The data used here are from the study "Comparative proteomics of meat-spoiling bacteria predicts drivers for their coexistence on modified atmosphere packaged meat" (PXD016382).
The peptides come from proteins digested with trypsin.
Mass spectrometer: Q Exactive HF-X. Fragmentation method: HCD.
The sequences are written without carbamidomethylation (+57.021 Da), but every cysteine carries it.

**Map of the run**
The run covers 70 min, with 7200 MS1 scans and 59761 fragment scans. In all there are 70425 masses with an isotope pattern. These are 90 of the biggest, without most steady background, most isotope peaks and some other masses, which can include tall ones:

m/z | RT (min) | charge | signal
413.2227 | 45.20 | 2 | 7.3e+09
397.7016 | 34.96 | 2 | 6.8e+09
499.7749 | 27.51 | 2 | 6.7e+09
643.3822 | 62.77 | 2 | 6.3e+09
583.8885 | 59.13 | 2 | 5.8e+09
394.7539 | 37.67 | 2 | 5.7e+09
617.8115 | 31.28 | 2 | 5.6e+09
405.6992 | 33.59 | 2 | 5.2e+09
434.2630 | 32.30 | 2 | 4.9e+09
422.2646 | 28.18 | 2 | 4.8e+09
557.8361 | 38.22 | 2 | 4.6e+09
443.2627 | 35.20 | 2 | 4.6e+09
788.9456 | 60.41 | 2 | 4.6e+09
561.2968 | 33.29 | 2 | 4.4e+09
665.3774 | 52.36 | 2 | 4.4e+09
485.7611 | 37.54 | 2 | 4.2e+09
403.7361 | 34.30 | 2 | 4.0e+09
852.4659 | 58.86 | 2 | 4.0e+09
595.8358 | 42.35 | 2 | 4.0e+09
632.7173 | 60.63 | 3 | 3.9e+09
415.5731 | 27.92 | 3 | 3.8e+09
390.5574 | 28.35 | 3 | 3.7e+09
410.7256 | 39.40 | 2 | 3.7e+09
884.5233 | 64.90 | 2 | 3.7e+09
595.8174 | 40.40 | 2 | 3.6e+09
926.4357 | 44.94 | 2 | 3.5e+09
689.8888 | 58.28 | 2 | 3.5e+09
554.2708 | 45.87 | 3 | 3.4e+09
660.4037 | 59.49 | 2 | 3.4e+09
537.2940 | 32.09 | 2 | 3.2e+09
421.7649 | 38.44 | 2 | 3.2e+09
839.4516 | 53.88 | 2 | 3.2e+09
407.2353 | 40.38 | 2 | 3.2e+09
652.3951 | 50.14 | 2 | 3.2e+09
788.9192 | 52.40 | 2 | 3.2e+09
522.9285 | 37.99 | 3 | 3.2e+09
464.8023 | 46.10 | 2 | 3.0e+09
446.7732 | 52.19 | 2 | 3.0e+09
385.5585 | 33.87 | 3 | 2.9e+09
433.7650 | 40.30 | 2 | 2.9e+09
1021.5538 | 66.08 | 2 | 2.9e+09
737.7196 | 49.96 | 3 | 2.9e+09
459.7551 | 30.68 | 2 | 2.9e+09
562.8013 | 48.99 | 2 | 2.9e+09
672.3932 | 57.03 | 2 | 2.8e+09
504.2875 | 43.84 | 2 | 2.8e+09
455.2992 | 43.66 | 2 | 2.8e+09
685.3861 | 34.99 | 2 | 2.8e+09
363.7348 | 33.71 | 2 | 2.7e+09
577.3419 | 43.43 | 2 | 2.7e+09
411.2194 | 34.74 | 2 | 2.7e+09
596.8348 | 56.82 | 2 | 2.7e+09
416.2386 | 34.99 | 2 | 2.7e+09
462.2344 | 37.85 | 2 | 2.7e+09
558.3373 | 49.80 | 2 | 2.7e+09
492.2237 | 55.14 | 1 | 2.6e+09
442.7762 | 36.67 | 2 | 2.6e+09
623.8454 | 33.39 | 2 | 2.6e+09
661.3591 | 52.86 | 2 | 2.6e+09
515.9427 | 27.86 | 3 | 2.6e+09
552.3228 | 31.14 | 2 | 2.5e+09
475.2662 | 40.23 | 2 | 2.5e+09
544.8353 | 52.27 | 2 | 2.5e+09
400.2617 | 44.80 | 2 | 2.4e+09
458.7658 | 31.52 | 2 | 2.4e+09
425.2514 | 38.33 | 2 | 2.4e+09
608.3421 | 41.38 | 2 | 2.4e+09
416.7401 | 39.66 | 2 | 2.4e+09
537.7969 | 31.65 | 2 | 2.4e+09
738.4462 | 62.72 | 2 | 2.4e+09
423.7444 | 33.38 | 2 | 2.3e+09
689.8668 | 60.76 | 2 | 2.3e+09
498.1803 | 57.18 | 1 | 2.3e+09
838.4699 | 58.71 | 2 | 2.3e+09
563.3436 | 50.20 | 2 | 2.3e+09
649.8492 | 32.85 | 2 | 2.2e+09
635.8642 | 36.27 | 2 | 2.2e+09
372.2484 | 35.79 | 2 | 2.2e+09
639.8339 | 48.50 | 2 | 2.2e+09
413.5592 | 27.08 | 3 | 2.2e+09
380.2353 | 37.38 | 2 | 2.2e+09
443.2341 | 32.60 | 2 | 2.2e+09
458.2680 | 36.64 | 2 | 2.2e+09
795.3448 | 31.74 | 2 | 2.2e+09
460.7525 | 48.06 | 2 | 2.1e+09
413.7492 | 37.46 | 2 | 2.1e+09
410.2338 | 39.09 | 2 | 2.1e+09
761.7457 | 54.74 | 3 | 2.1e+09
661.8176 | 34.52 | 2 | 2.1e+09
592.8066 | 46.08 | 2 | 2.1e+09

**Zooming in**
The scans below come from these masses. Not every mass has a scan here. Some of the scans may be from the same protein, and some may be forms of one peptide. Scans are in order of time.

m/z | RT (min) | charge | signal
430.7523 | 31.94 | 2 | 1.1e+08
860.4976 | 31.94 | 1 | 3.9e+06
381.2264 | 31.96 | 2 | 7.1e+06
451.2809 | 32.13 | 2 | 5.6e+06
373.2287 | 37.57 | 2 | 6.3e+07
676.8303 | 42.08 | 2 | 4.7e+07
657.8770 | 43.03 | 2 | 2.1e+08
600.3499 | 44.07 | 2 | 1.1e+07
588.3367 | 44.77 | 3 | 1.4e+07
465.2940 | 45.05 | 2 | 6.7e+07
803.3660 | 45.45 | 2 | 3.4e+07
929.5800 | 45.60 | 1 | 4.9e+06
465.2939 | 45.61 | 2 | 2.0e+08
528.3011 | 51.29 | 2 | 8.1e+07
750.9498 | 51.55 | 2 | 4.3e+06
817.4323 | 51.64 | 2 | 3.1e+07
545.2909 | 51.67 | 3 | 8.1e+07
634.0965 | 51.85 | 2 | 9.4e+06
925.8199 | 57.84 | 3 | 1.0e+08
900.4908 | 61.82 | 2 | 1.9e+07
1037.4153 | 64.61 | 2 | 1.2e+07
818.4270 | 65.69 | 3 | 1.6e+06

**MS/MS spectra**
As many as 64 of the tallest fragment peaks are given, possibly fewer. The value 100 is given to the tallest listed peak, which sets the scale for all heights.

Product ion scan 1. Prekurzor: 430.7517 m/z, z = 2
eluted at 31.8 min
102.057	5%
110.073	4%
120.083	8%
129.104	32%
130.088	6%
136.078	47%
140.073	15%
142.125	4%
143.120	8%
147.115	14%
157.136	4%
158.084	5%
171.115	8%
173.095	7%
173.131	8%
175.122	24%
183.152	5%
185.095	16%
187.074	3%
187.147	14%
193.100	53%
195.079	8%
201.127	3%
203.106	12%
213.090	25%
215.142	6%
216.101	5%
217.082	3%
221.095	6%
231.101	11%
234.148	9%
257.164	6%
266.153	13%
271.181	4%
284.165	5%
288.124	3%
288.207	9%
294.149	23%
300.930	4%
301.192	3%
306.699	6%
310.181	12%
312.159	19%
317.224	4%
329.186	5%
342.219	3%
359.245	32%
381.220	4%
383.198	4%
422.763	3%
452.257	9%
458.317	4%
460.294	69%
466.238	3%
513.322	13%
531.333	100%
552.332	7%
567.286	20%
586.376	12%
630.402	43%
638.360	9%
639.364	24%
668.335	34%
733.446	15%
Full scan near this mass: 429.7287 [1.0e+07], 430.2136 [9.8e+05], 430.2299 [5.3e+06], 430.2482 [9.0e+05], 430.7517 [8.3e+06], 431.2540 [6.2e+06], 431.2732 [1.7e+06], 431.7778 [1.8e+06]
Annotation: 175.122 y1 +R, 288.207 y2 +I, 359.245 y3 +A, 460.294 y4 +T, 531.333 y5 +A, 630.402 y6 +V, 231.101 b2 +ET, 271.181 y2-NH3, 342.219 y3-NH3, 513.322 y5-H2O, 257.164 y5-H2O(2+), 306.699 y6-H2O(2+), 213.090 b2-H2O, 312.159 b3-H2O, 383.198 b4-H2O, 102.057 a1, 203.106 a2, 143.120 int(VA-CO), 171.115 int(VA), 173.095 int(AT), 173.131 int(TV-CO), 201.127 int(TV)
Candidates, best first:
1) ETVATAIR (0.99)

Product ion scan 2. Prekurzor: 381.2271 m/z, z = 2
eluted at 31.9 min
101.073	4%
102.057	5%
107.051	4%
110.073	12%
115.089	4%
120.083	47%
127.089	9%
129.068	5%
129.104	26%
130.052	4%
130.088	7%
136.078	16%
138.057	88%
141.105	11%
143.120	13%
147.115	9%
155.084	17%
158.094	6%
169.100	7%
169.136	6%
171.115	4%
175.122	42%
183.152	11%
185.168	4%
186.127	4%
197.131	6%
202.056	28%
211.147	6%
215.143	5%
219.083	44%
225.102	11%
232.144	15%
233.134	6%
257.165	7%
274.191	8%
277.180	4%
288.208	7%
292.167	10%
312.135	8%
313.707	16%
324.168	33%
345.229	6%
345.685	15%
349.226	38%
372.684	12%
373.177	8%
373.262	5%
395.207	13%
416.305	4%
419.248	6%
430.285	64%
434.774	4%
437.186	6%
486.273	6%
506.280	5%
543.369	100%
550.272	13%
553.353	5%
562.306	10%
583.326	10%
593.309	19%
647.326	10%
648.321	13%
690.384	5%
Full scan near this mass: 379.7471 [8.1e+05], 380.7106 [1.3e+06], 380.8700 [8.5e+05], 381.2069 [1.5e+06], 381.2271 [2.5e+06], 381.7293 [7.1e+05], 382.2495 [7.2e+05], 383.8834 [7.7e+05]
Annotation: 175.122 y1 +R, 274.191 y2 +V, 373.262 y3 +V, 430.285 y4 +G, 543.369 y5 +I, 219.083 b2 +AM[Oxidation], 158.094 y1-NH3, 257.165 y2-NH3, 155.084 b2-CH4SO, 349.226 p-CH4SO(2+)
Candidates, best first:
1) AM[Oxidation]IGVVR (0.99)

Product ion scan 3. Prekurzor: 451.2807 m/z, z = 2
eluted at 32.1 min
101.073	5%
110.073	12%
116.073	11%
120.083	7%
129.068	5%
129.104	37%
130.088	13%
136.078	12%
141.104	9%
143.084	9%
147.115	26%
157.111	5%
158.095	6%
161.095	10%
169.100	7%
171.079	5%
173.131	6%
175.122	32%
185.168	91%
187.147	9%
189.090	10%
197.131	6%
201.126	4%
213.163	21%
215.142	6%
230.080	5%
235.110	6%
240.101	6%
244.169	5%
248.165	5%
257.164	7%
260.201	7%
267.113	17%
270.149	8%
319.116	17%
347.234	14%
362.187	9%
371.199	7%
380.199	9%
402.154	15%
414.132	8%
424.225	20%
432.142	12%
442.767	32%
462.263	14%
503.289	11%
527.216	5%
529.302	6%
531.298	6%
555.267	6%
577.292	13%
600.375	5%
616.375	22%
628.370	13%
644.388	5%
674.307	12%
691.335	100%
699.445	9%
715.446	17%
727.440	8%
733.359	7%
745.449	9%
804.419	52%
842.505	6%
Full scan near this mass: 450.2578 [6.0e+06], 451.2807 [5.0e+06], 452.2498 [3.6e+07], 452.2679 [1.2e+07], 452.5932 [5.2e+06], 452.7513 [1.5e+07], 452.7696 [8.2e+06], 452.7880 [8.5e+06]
Annotation: 175.122 y1 +R, 745.449 y7, 529.302 b5, 628.370 b6 +V, 727.440 b7 +V, 157.111 y1-H2O, 158.095 y1-NH3, 257.164 y2-NH3, 600.375 a6, 699.445 a7, 442.767 p-NH3(2+)
Candidates, best first:
1) RAMIGVVR (0.65)
Another precursor seems to contribute: VLNDDSLK (2+), giving 147.115 y1, 213.163 b2, 260.201 y2, 347.234 y3, 462.263 y4, 577.292 y5, 691.335 y6, 804.419 y7

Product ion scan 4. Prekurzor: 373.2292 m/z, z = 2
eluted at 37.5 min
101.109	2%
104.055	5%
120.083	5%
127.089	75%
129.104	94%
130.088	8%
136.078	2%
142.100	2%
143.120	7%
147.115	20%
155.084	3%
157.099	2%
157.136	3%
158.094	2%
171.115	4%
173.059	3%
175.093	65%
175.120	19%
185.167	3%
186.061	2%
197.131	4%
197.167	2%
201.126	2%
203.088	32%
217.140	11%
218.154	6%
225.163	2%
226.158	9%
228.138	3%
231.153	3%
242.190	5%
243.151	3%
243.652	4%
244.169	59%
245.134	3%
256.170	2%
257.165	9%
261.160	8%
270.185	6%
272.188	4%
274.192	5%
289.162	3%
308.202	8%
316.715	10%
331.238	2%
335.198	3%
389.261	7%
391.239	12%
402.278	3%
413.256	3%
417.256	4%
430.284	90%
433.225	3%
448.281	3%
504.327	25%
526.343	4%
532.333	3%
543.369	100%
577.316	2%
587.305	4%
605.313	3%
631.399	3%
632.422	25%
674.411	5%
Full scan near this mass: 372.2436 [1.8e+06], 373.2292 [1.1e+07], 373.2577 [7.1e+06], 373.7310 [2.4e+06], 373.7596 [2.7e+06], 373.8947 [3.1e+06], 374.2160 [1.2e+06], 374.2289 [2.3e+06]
Relative to scan 2, the neutral mass is about 16.00 Da lighter. The peaks in common include scan 2's y1, y2, y4 and y5. Moved by the same mass: that scan's b2 to 203.088.
Annotation: 175.120 y1 +R, 274.192 y2 +V, 430.284 y4 +GV, 543.369 y5 +I, 272.188 y5(2+), 674.411 y6 +M, 203.088 b2 +AM, 158.094 y1-NH3, 257.165 y2-NH3, 413.256 y4-NH3, 526.343 y5-NH3, 175.093 a2, 129.104 int(GV-CO), 143.120 int(IG-CO), 157.099 int(GV), 171.115 int(IG), 217.140 int(MI-CO), 245.134 int(MI), 256.170 int(GVV), 270.185 int(IGV), 104.055 immonium M
Candidates, best first:
1) AMIGVVR (0.98)

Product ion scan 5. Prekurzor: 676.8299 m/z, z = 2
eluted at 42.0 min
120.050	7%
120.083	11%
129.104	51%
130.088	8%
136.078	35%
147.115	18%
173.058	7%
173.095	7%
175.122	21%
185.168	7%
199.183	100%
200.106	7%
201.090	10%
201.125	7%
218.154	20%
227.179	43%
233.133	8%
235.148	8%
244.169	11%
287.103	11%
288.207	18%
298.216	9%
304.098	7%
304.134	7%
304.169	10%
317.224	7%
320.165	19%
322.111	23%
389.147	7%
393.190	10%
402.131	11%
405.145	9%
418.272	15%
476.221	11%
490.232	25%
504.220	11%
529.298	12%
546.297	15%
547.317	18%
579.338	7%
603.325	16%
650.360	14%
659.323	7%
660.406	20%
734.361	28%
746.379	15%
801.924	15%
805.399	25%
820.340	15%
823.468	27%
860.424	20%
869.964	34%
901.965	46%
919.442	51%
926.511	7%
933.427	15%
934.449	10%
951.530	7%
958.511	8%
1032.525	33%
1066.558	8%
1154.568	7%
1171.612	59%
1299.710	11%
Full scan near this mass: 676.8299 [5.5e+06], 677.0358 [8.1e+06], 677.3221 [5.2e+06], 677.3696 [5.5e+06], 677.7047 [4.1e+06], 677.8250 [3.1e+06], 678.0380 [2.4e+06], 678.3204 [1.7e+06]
Annotation: 147.115 y1 +K, 218.154 y2 +A, 317.224 y3 +V, 418.272 y4 +T, 547.317 y5 +E, 660.406 y6 +L, 823.468 y7 +Y, 951.530 y8 +Q, 1066.558 y9 +D, 173.058 b2 +N[Deamidated]G, 287.103 b3 +N, 402.131 b4 +D, 129.104 y1-H2O, 130.088 y1-NH3, 201.125 y2-NH3, 136.078 immonium Y
Candidates, best first:
1) N[Deamidated]GNDQYLETVAK (0.98)

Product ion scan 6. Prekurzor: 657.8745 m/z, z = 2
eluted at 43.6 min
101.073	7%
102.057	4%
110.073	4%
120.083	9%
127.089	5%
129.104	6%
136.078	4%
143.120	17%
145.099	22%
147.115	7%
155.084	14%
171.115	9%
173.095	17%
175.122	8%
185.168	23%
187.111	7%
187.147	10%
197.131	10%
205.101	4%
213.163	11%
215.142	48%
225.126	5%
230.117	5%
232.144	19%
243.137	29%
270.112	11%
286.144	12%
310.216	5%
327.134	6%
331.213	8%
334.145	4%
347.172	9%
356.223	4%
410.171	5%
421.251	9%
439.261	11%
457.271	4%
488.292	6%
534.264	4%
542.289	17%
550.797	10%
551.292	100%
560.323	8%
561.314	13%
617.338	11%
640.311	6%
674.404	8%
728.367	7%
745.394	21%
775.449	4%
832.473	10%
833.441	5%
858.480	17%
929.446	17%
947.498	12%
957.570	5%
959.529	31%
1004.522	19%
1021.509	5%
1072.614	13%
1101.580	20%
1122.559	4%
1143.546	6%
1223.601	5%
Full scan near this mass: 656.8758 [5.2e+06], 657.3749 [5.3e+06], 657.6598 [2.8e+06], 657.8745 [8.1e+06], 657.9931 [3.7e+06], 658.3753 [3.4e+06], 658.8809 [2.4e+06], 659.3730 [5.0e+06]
Annotation: 147.115 y1 +K, 488.292 y5, 617.338 y6 +E, 745.394 y7 +Q, 858.480 y8 +L, 959.529 y9 +T, 1072.614 y10 +I, 243.137 b2 +EI, 356.223 b3 +I, 457.271 b4 +T, 129.104 y1-H2O, 728.367 y7-NH3, 225.126 b2-H2O, 439.261 b4-H2O, 102.057 a1, 215.142 a2, 101.073 immonium Q
Candidates, best first:
1) EIITLQENAGVK (0.99)

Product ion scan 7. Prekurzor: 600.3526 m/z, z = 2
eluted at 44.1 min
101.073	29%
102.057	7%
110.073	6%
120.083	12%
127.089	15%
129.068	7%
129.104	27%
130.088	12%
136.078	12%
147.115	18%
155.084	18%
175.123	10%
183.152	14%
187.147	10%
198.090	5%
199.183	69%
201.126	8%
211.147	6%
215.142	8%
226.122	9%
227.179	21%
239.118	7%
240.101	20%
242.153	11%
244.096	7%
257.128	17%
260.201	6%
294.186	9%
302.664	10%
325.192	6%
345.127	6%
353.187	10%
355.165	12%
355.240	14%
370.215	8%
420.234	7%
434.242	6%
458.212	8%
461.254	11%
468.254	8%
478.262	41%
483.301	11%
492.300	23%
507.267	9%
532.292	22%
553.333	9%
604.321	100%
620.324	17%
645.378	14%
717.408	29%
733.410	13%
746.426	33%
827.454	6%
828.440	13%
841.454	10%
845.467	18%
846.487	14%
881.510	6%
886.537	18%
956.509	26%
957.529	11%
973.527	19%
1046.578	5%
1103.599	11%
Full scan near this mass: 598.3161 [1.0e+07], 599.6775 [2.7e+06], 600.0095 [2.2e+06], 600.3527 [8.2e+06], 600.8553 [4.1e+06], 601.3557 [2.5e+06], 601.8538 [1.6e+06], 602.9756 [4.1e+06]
Annotation: 147.115 y1 +K, 260.201 y2 +L, 420.234 y3 +C, 507.267 y4 +S, 604.321 y5 +P, 302.664 y5(2+), 717.408 y6 +L, 845.467 y7 +Q, 973.527 y8 +Q, 227.179 b2 +LI, 355.240 b3 +Q, 483.301 b4 +Q, 129.104 y1-H2O, 130.088 y1-NH3, 827.454 y7-H2O, 828.440 y7-NH3, 956.509 y8-NH3, 478.262 y8-H2O(2+), 199.183 a2, 183.152 int(LP-CO), 211.147 int(LP), 242.153 int(IQ), 257.128 int(QQ), 345.127 int(PSC), 370.215 int(IQQ), 458.212 int(LPSC), 101.073 immonium Q
Candidates, best first:
1) LIQQLPSCLK (0.99)
Another precursor seems to contribute: ENLKEVQPLTLAQASR (3+), giving 175.123 y1, 244.096 b2, 461.254 y4, 532.292 y5, 645.378 y6, 746.426 y7, 841.454 b7

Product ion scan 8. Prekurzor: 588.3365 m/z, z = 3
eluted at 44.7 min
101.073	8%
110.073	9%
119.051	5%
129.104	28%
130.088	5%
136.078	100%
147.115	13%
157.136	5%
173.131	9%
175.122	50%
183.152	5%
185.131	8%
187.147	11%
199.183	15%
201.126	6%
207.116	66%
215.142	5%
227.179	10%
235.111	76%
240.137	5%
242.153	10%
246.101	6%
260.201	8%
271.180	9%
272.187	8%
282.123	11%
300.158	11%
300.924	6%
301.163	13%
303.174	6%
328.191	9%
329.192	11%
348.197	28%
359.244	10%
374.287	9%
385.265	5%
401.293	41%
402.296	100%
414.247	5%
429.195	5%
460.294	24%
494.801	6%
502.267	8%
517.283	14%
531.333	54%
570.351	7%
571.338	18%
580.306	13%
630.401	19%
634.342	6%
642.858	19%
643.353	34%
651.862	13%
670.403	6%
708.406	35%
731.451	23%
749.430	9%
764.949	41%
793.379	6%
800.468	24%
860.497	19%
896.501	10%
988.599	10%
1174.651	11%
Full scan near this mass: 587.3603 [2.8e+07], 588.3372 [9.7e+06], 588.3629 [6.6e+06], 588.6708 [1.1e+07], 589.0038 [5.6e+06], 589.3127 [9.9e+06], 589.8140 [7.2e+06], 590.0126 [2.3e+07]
Compared with scan 1, the neutral mass is about 902.50 Da heavier. Shared peaks include that scan's y1, y3, y4, y5 and y6.
Annotation: 175.122 y1 +R, 359.244 y3 +AI, 460.294 y4 +T, 531.333 y5 +A, 630.401 y6 +V, 731.451 y7 +T, 860.497 y8 +E, 988.599 y9 +K, 494.801 y9(2+), 1174.651 y11 +GE, 651.862 y12(2+) +Q, 708.406 y13(2+) +L, 764.949 y14(2+) +L, 800.468 y15(2+) +A, 235.111 b2 +YA, 348.197 b3 +L, 271.180 y2-NH3, 642.858 y12-H2O(2+), 643.353 b12-H2O(2+), 207.116 a2, 157.136 int(AL-CO), 173.131 int(TV-CO), 185.131 int(AL), 199.183 int(LL-CO), 201.126 int(TV), 227.179 int(LL), 242.153 int(LQ), 101.073 immonium Q, 136.078 immonium Y
Candidates, best first:
1) YALLQGEKETVATAIR (0.99)

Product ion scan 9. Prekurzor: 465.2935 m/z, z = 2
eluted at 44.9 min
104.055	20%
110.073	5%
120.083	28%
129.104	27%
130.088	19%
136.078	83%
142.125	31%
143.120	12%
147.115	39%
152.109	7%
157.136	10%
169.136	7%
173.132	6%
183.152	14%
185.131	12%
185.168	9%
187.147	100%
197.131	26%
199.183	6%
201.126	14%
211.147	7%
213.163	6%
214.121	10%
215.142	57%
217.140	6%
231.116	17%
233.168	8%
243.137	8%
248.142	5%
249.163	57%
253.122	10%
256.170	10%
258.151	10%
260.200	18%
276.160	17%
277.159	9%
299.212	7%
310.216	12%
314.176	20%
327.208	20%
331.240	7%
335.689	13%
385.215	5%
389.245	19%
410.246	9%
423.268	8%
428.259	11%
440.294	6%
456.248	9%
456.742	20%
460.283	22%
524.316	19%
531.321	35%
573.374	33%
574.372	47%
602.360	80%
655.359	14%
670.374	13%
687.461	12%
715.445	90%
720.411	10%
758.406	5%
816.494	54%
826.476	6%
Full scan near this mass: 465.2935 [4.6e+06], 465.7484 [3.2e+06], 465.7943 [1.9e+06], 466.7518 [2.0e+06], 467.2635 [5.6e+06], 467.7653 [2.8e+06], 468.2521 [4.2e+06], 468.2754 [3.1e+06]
Annotation: 147.115 y1 +K, 276.160 y2 +E, 389.245 y3 +L, 460.283 y4 +A, 531.321 y5 +A, 602.360 y6 +A, 715.445 y7 +I, 816.494 y8 +T, 215.142 b2 +IT, 129.104 y1-H2O, 130.088 y1-NH3, 258.151 y2-H2O, 197.131 b2-H2O, 310.216 b3-H2O, 187.147 a2, 157.136 int(IA-CO), 185.131 int(IA), 214.121 int(AAA), 243.137 int(LE), 256.170 int(IAA), 314.176 int(ALE), 327.208 int(IAAA), 385.215 int(AALE)
Candidates, best first:
1) ITIAAALEK (0.99)

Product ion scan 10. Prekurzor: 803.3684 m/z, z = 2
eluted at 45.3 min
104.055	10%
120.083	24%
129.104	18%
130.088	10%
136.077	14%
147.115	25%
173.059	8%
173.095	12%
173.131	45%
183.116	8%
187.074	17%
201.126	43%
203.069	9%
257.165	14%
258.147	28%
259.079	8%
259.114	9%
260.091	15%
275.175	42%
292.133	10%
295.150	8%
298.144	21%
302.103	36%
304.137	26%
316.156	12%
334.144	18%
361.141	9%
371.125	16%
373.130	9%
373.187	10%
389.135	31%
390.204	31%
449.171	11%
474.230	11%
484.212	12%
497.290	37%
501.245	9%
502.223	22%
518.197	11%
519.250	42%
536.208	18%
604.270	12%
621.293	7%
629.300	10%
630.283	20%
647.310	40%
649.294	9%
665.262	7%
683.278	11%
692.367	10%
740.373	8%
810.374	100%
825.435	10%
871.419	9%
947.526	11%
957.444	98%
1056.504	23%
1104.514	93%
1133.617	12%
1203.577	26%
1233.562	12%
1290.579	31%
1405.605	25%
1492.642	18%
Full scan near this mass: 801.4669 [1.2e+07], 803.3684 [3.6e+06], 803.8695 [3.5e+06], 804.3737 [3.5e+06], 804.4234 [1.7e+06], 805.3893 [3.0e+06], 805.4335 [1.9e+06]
Annotation: 147.115 y1 +K, 275.175 y2 +Q, 390.204 y3 +D, 519.250 y4 +E, 647.310 y5 +Q, 810.374 y6 +Y, 957.444 y7 +F, 1104.514 y8 +F, 1233.562 y9 +E, 1290.579 y10 +G, 1405.605 y11 +D, 1492.642 y12 +S, 201.126 b2 +LS, 316.156 b3 +D, 502.223 b5 +GE, 649.294 b6 +F, 129.104 y1-H2O, 130.088 y1-NH3, 257.165 y2-H2O, 258.147 y2-NH3, 629.300 y5-H2O, 630.283 y5-NH3, 183.116 b2-H2O, 298.144 b3-H2O, 484.212 b5-H2O, 173.131 a2, 474.230 a5, 621.293 a6, 173.059 int(DG), 187.074 int(GE), 203.069 int(SD), 260.091 int(SDG), 292.133 int(YQ), 295.150 int(FF), 302.103 int(DGE), 334.144 int(GEF), 389.135 int(SDGE), 449.171 int(DGEF), 536.208 int(YQED), 120.083 immonium F, 136.077 immonium Y
Candidates, best first:
1) LSDGEFFYQEDQK (0.99)
Another precursor seems to contribute: TAMVFGQMNEPPGAR (2+), giving 173.095 b2, 304.137 b3, 497.290 y5, 871.419 y8, 1056.504 y10, 1203.577 y11

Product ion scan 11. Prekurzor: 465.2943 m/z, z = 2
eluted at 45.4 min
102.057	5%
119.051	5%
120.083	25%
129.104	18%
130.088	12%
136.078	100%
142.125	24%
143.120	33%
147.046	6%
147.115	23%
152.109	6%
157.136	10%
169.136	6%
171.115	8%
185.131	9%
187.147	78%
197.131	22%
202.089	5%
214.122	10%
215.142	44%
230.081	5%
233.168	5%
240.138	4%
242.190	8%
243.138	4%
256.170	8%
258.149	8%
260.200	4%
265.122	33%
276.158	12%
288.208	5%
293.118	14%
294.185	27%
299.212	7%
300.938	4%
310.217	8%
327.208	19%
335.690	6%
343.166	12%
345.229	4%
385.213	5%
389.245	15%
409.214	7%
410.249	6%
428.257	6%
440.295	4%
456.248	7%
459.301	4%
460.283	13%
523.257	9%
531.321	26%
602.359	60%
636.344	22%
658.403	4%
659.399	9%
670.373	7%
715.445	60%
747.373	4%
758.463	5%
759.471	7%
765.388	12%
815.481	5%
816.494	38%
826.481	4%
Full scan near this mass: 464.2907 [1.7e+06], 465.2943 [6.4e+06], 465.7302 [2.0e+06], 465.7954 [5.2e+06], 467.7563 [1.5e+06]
Same precursor as scan 9 and at about the same time. Recurring here: scan 9's y1, y2, y3, y4, y5, y6, y7 and y8.
Annotation: 147.115 y1 +K, 276.158 y2 +E, 389.245 y3 +L, 460.283 y4 +A, 531.321 y5 +A, 602.359 y6 +A, 715.445 y7 +I, 816.494 y8 +T, 215.142 b2 +IT, 129.104 y1-H2O, 130.088 y1-NH3, 258.149 y2-H2O, 197.131 b2-H2O, 310.217 b3-H2O, 187.147 a2, 157.136 int(IA-CO), 185.131 int(IA), 214.122 int(AAA), 243.138 int(LE), 256.170 int(IAA), 327.208 int(IAAA), 385.213 int(AALE), 102.057 immonium E
Candidates, best first:
1) ITIAAALEK (0.99)

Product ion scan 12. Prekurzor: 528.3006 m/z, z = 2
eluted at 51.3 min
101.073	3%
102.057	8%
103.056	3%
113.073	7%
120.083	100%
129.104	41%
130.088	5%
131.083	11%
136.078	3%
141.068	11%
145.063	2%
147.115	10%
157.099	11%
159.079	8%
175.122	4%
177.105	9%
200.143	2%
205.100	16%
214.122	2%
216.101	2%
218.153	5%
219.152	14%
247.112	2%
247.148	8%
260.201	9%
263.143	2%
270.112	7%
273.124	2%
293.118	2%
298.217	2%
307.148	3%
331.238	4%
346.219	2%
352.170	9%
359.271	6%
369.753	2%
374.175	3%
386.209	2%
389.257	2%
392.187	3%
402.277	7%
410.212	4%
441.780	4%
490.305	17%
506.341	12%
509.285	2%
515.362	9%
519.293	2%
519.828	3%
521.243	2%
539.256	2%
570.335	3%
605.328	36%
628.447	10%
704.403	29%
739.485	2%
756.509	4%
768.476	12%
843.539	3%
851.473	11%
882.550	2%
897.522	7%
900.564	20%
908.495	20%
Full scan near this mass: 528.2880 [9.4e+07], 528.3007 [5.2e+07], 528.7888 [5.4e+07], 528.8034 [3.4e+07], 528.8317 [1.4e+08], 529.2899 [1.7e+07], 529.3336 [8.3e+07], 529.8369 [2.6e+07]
Annotation: 147.115 y1 +K, 260.201 y2 +L, 359.271 y3 +V, 506.341 y4 +F, 768.476 y6 +YV, 897.522 y7 +E, 159.079 b2 +GT, 129.104 y1-H2O, 130.088 y1-NH3, 141.068 b2-H2O, 270.112 b3-H2O, 131.083 a2, 519.293 p-H2O(2+), 346.219 int(VFV), 374.175 int(EYV-H2O), 392.187 int(EYV), 410.212 int(YVF), 509.285 int(YVFV), 539.256 int(EYVF), 102.057 immonium E, 120.083 immonium F, 136.078 immonium Y
Candidates, best first:
1) GTEYVFVLK (0.99)

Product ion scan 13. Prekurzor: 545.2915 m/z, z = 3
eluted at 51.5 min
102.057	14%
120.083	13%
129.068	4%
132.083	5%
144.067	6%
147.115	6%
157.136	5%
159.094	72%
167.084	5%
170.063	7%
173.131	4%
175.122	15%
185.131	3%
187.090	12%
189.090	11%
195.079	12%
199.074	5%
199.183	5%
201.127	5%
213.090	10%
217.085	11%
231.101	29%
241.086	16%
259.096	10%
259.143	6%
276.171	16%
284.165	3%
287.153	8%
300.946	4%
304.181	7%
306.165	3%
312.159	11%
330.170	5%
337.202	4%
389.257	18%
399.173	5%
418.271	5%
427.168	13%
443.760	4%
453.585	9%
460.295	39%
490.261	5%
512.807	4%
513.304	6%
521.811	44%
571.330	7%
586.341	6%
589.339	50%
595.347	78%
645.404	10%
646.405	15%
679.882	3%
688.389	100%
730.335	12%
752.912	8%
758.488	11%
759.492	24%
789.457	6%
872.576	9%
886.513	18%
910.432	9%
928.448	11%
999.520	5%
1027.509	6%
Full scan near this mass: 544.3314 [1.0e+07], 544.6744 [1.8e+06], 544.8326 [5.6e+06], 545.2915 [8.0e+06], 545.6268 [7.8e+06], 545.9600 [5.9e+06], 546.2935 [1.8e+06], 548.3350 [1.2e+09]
Annotation: 175.122 y1 +R, 276.171 y2 +T, 389.257 y3 +L, 460.295 y4 +A, 589.339 y5 +E, 789.457 y7 +TV, 886.513 y8 +P, 443.760 y8(2+), 521.811 y9(2+) +R, 595.347 y10(2+) +F, 688.389 y11(2+) +W, 752.912 y12(2+) +E, 259.096 b2 +EE, 259.143 y2-NH3, 571.330 y5-H2O, 512.807 y9-H2O(2+), 586.341 y10-H2O(2+), 241.086 b2-H2O, 427.168 b3-H2O, 730.335 b5-H2O, 928.448 b7-H2O, 1027.509 b8-H2O, 102.057 a1, 231.101 a2, 157.136 int(AL-CO), 173.131 int(TV-CO), 185.131 int(AL), 201.127 int(TV), 304.181 int(FR), 490.261 int(WFR), 120.083 immonium F, 159.094 immonium W, 513.304 y9-H2O(2+) 13C
Candidates, best first:
1) EEWFRPTVEALTR (0.99)
Another precursor seems to contribute: DTILNITAVK (2+), giving 147.115 y1, 217.085 b2, 330.170 b3, 418.271 y4, 645.404 y6, 758.488 y7

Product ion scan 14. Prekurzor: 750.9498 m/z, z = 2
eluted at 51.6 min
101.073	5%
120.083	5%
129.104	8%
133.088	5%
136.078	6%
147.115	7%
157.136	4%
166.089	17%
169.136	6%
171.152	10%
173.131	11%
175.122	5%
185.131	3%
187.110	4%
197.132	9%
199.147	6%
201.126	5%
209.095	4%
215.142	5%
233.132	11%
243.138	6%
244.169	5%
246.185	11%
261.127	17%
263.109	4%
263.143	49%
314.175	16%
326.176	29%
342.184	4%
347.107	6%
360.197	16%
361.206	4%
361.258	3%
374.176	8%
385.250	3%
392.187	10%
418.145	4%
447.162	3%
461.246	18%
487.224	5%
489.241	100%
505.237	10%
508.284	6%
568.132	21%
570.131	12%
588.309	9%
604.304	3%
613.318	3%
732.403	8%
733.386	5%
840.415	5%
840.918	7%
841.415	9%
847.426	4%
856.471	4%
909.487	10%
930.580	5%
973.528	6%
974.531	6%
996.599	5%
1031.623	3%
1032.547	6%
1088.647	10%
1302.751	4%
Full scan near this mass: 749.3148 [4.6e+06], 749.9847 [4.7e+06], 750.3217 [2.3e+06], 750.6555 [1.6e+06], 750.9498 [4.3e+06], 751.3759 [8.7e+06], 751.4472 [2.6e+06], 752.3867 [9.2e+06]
Annotation: 147.115 y1 +K, 930.580 y10, 1031.623 y11 +T, 1088.647 y12 +G, 1302.751 y14 +DV, 199.147 b2 +VV, 314.175 b3 +D, 129.104 y1-H2O, 385.250 y8-NH3(2+), 171.152 a2
Candidates, best first:
1) VVDVGTGSGAIAITLK (0.90)

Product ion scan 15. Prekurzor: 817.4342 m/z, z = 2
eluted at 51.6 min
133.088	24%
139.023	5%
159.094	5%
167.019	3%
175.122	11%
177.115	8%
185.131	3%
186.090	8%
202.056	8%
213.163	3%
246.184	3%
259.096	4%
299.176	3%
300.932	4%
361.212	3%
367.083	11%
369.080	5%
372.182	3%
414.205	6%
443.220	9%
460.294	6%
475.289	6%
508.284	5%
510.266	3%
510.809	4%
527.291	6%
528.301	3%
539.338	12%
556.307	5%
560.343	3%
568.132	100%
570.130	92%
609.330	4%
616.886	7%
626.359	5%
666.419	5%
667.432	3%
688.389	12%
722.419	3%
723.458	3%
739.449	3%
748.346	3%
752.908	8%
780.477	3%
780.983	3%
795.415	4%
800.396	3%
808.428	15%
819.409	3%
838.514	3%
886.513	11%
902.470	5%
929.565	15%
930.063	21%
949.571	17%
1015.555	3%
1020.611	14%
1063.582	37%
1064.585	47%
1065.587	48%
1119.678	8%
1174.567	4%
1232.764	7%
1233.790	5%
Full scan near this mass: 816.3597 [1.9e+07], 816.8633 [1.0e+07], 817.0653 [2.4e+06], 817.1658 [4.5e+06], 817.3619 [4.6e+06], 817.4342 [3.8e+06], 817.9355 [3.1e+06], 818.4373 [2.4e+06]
The same neutral mass as scan 13, at another charge and at about the same time. The peaks in common include that scan's b2, y1, y4, y8, y11(2+) and y12(2+).
Annotation: 175.122 y1 +R, 460.294 y4 +ALT, 886.513 y8, 688.389 y11(2+) +WFR, 752.908 y12(2+) +E, 259.096 b2 +EE, 748.346 b5 +WFR, 1174.567 b9, 414.205 b6-H2O(2+), 808.428 p-H2O(2+), 159.094 immonium W
Candidates, best first:
1) EEWFRPTVEALTR (0.90)

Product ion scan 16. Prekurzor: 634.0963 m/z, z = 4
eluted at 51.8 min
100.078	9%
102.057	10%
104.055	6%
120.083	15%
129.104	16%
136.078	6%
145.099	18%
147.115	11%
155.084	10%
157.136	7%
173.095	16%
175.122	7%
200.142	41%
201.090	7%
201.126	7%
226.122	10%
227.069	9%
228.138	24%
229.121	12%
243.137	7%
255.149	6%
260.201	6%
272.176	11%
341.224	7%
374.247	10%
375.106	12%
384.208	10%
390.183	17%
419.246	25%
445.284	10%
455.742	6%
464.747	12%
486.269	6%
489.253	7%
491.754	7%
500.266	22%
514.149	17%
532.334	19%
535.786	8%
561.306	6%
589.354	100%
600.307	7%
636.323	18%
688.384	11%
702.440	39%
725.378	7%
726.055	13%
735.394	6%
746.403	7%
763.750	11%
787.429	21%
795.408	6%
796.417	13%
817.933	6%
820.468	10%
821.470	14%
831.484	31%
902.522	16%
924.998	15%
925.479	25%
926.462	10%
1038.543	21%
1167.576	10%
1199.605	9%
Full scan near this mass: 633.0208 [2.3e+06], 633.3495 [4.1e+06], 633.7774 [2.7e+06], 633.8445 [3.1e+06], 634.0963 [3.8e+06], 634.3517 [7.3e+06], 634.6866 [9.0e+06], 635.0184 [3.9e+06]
Annotation: 175.122 y1 +R, 688.384 y11(2+), 924.998 y15(2+), 726.055 y18(3+) +NNV, 763.750 y19(3+) +L, 787.429 y20(3+) +A, 173.095 b2 +AT, 155.084 b2-H2O, 226.122 b3-H2O, 145.099 a2, 102.057 immonium E, 120.083 immonium F
Candidates, best first:
1) ATALNNVSKEEWFRPTVEALTR with an M+1 precursor (0.80)

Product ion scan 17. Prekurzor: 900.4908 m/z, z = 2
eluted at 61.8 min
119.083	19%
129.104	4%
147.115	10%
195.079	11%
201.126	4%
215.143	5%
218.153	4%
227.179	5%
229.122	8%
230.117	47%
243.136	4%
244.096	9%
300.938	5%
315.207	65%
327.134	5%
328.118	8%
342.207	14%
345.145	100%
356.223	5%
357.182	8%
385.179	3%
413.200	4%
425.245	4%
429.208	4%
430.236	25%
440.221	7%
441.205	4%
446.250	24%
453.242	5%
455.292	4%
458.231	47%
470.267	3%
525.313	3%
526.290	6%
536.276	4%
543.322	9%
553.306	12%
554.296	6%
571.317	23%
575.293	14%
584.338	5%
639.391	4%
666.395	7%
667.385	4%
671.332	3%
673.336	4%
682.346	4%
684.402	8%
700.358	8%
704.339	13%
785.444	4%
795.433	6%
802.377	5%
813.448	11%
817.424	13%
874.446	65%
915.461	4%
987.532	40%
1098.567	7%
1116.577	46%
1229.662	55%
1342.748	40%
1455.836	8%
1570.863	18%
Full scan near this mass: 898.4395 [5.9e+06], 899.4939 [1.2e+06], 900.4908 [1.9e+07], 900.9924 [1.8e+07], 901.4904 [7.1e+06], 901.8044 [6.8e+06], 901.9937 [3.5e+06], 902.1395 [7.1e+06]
Annotation: 147.115 y1 +K, 218.153 y2 +A, 315.207 y3 +P, 446.250 y4 +M, 575.293 y5 +E, 704.339 y6 +E, 817.424 y7 +L, 874.446 y8 +G, 987.532 y9 +I, 1116.577 y10 +E, 1229.662 y11 +L, 1342.748 y12 +L, 1455.836 y13 +I, 1570.863 y14 +D, 230.117 b2 +TQ, 345.145 b3 +D, 458.231 b4 +I, 571.317 b5 +L, 684.402 b6 +L, 813.448 b7 +E, 129.104 y1-H2O, 201.126 y2-NH3, 1098.567 y10-H2O, 327.134 b3-H2O, 328.118 b3-NH3, 440.221 b4-H2O, 441.205 b4-NH3, 553.306 b5-H2O, 554.296 b5-NH3, 666.395 b6-H2O, 795.433 b7-H2O, 430.236 a4, 543.322 a5, 215.143 int(LE-CO), 227.179 int(IL), 229.122 int(DI), 243.136 int(LE), 244.096 int(QD), 342.207 int(DIL), 356.223 int(LLE), 357.182 int(QDI), 429.208 int(GLEE), 455.292 int(DILL), 470.267 int(QDIL)
Candidates, best first:
1) TQDILLEIGLEEMPAK (0.99)

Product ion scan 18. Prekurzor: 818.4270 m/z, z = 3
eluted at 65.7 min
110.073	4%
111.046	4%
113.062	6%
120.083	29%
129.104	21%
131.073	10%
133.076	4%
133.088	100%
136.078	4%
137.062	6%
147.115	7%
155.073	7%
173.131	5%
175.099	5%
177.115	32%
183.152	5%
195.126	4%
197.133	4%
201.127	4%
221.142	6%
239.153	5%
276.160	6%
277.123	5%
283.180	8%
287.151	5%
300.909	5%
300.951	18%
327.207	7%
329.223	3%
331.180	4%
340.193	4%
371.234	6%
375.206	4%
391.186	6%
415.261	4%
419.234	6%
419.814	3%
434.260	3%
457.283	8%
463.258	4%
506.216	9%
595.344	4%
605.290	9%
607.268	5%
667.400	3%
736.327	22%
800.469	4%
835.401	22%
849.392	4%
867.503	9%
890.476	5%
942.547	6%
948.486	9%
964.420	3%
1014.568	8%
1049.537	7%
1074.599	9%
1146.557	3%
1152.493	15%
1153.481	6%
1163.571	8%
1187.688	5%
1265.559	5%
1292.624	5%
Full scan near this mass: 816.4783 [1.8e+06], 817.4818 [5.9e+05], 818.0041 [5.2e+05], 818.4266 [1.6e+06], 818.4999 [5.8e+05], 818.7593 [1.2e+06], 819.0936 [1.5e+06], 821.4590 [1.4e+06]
Annotation: 147.115 y1 +K, 276.160 y2 +E, 391.186 y3 +D, 506.216 y4 +D, 605.290 y5 +V, 736.327 y6 +M, 835.401 y7 +V, 948.486 y8 +L, 1049.537 y9 +T, 1163.571 y10 +N, 1292.624 y11 +E, 201.127 b2 +SL, 329.223 b3 +K, 457.283 b4 +Q, 867.503 b8, 434.260 b8(2+), 1014.568 b9 +F, 129.104 y1-H2O, 1146.557 y10-NH3, 173.131 a2, 340.193 int(PIE), 120.083 immonium F
Candidates, best first:
1) SLKQPIEAFFENTLVMVDDEK (0.99)
Another precursor seems to contribute: YKELQDIIAILGMDEISDEEK (3+), giving 607.268 y5, 849.392 y7, 890.476 b7, 964.420 y8, 1074.599 b9, 1152.493 y10, 1187.688 b10

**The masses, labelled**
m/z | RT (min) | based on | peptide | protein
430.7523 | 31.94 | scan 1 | ETVATAIR | glyS
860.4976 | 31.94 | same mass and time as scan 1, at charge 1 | ETVATAIR | glyS
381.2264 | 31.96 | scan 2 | AM[Oxidation]IGVVR | glyS
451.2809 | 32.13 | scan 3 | RAMIGVVR (uncertain) | glyS, if the peptide is right
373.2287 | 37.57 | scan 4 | AMIGVVR | glyS
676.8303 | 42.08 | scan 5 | N[Deamidated]GNDQYLETVAK | glyS
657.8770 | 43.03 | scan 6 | EIITLQENAGVK | glyS
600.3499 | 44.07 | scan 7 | LIQQLPSCLK | prmC
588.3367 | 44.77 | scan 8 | YALLQGEKETVATAIR | glyS
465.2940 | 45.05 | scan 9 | ITIAAALEK | glyS
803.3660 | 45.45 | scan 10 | LSDGEFFYQEDQK | glyS
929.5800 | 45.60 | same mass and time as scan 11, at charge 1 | ITIAAALEK | glyS
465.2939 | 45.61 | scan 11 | ITIAAALEK | glyS
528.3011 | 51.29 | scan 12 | GTEYVFVLK | glyS
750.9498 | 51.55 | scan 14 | VVDVGTGSGAIAITLK | prmC
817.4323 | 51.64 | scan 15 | EEWFRPTVEALTR | glyS
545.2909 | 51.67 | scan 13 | EEWFRPTVEALTR | glyS
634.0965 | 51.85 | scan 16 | ATALNNVSKEEWFRPTVEALTR with an M+1 precursor (uncertain) | glyS, if the peptide is right
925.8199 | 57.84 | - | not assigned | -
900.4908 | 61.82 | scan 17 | TQDILLEIGLEEMPAK | glyS
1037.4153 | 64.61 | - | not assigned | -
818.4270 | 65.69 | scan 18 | SLKQPIEAFFENTLVMVDDEK | glyS

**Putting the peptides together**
- Scans 1, 2, 4, 5, 6, 8, 9, 10, 11, 12, 13, 15, 17 and 18: 11 peptides of Glycine--tRNA ligase beta subunit (glyS, A0A1D2LCX4). These scans cover residues 2-17, 111-119, 302-313, 323-344, 415-430, 482-488, 505-516, 576-588 and 640-660 of its 688 residues. Scans 3 and 16 may belong here too.
- Scans 7 and 14: 2 peptides of Release factor glutamine methyltransferase (prmC, A0A1D2LSR5). These scans cover residues 115-130 and 224-233 of its 280 residues.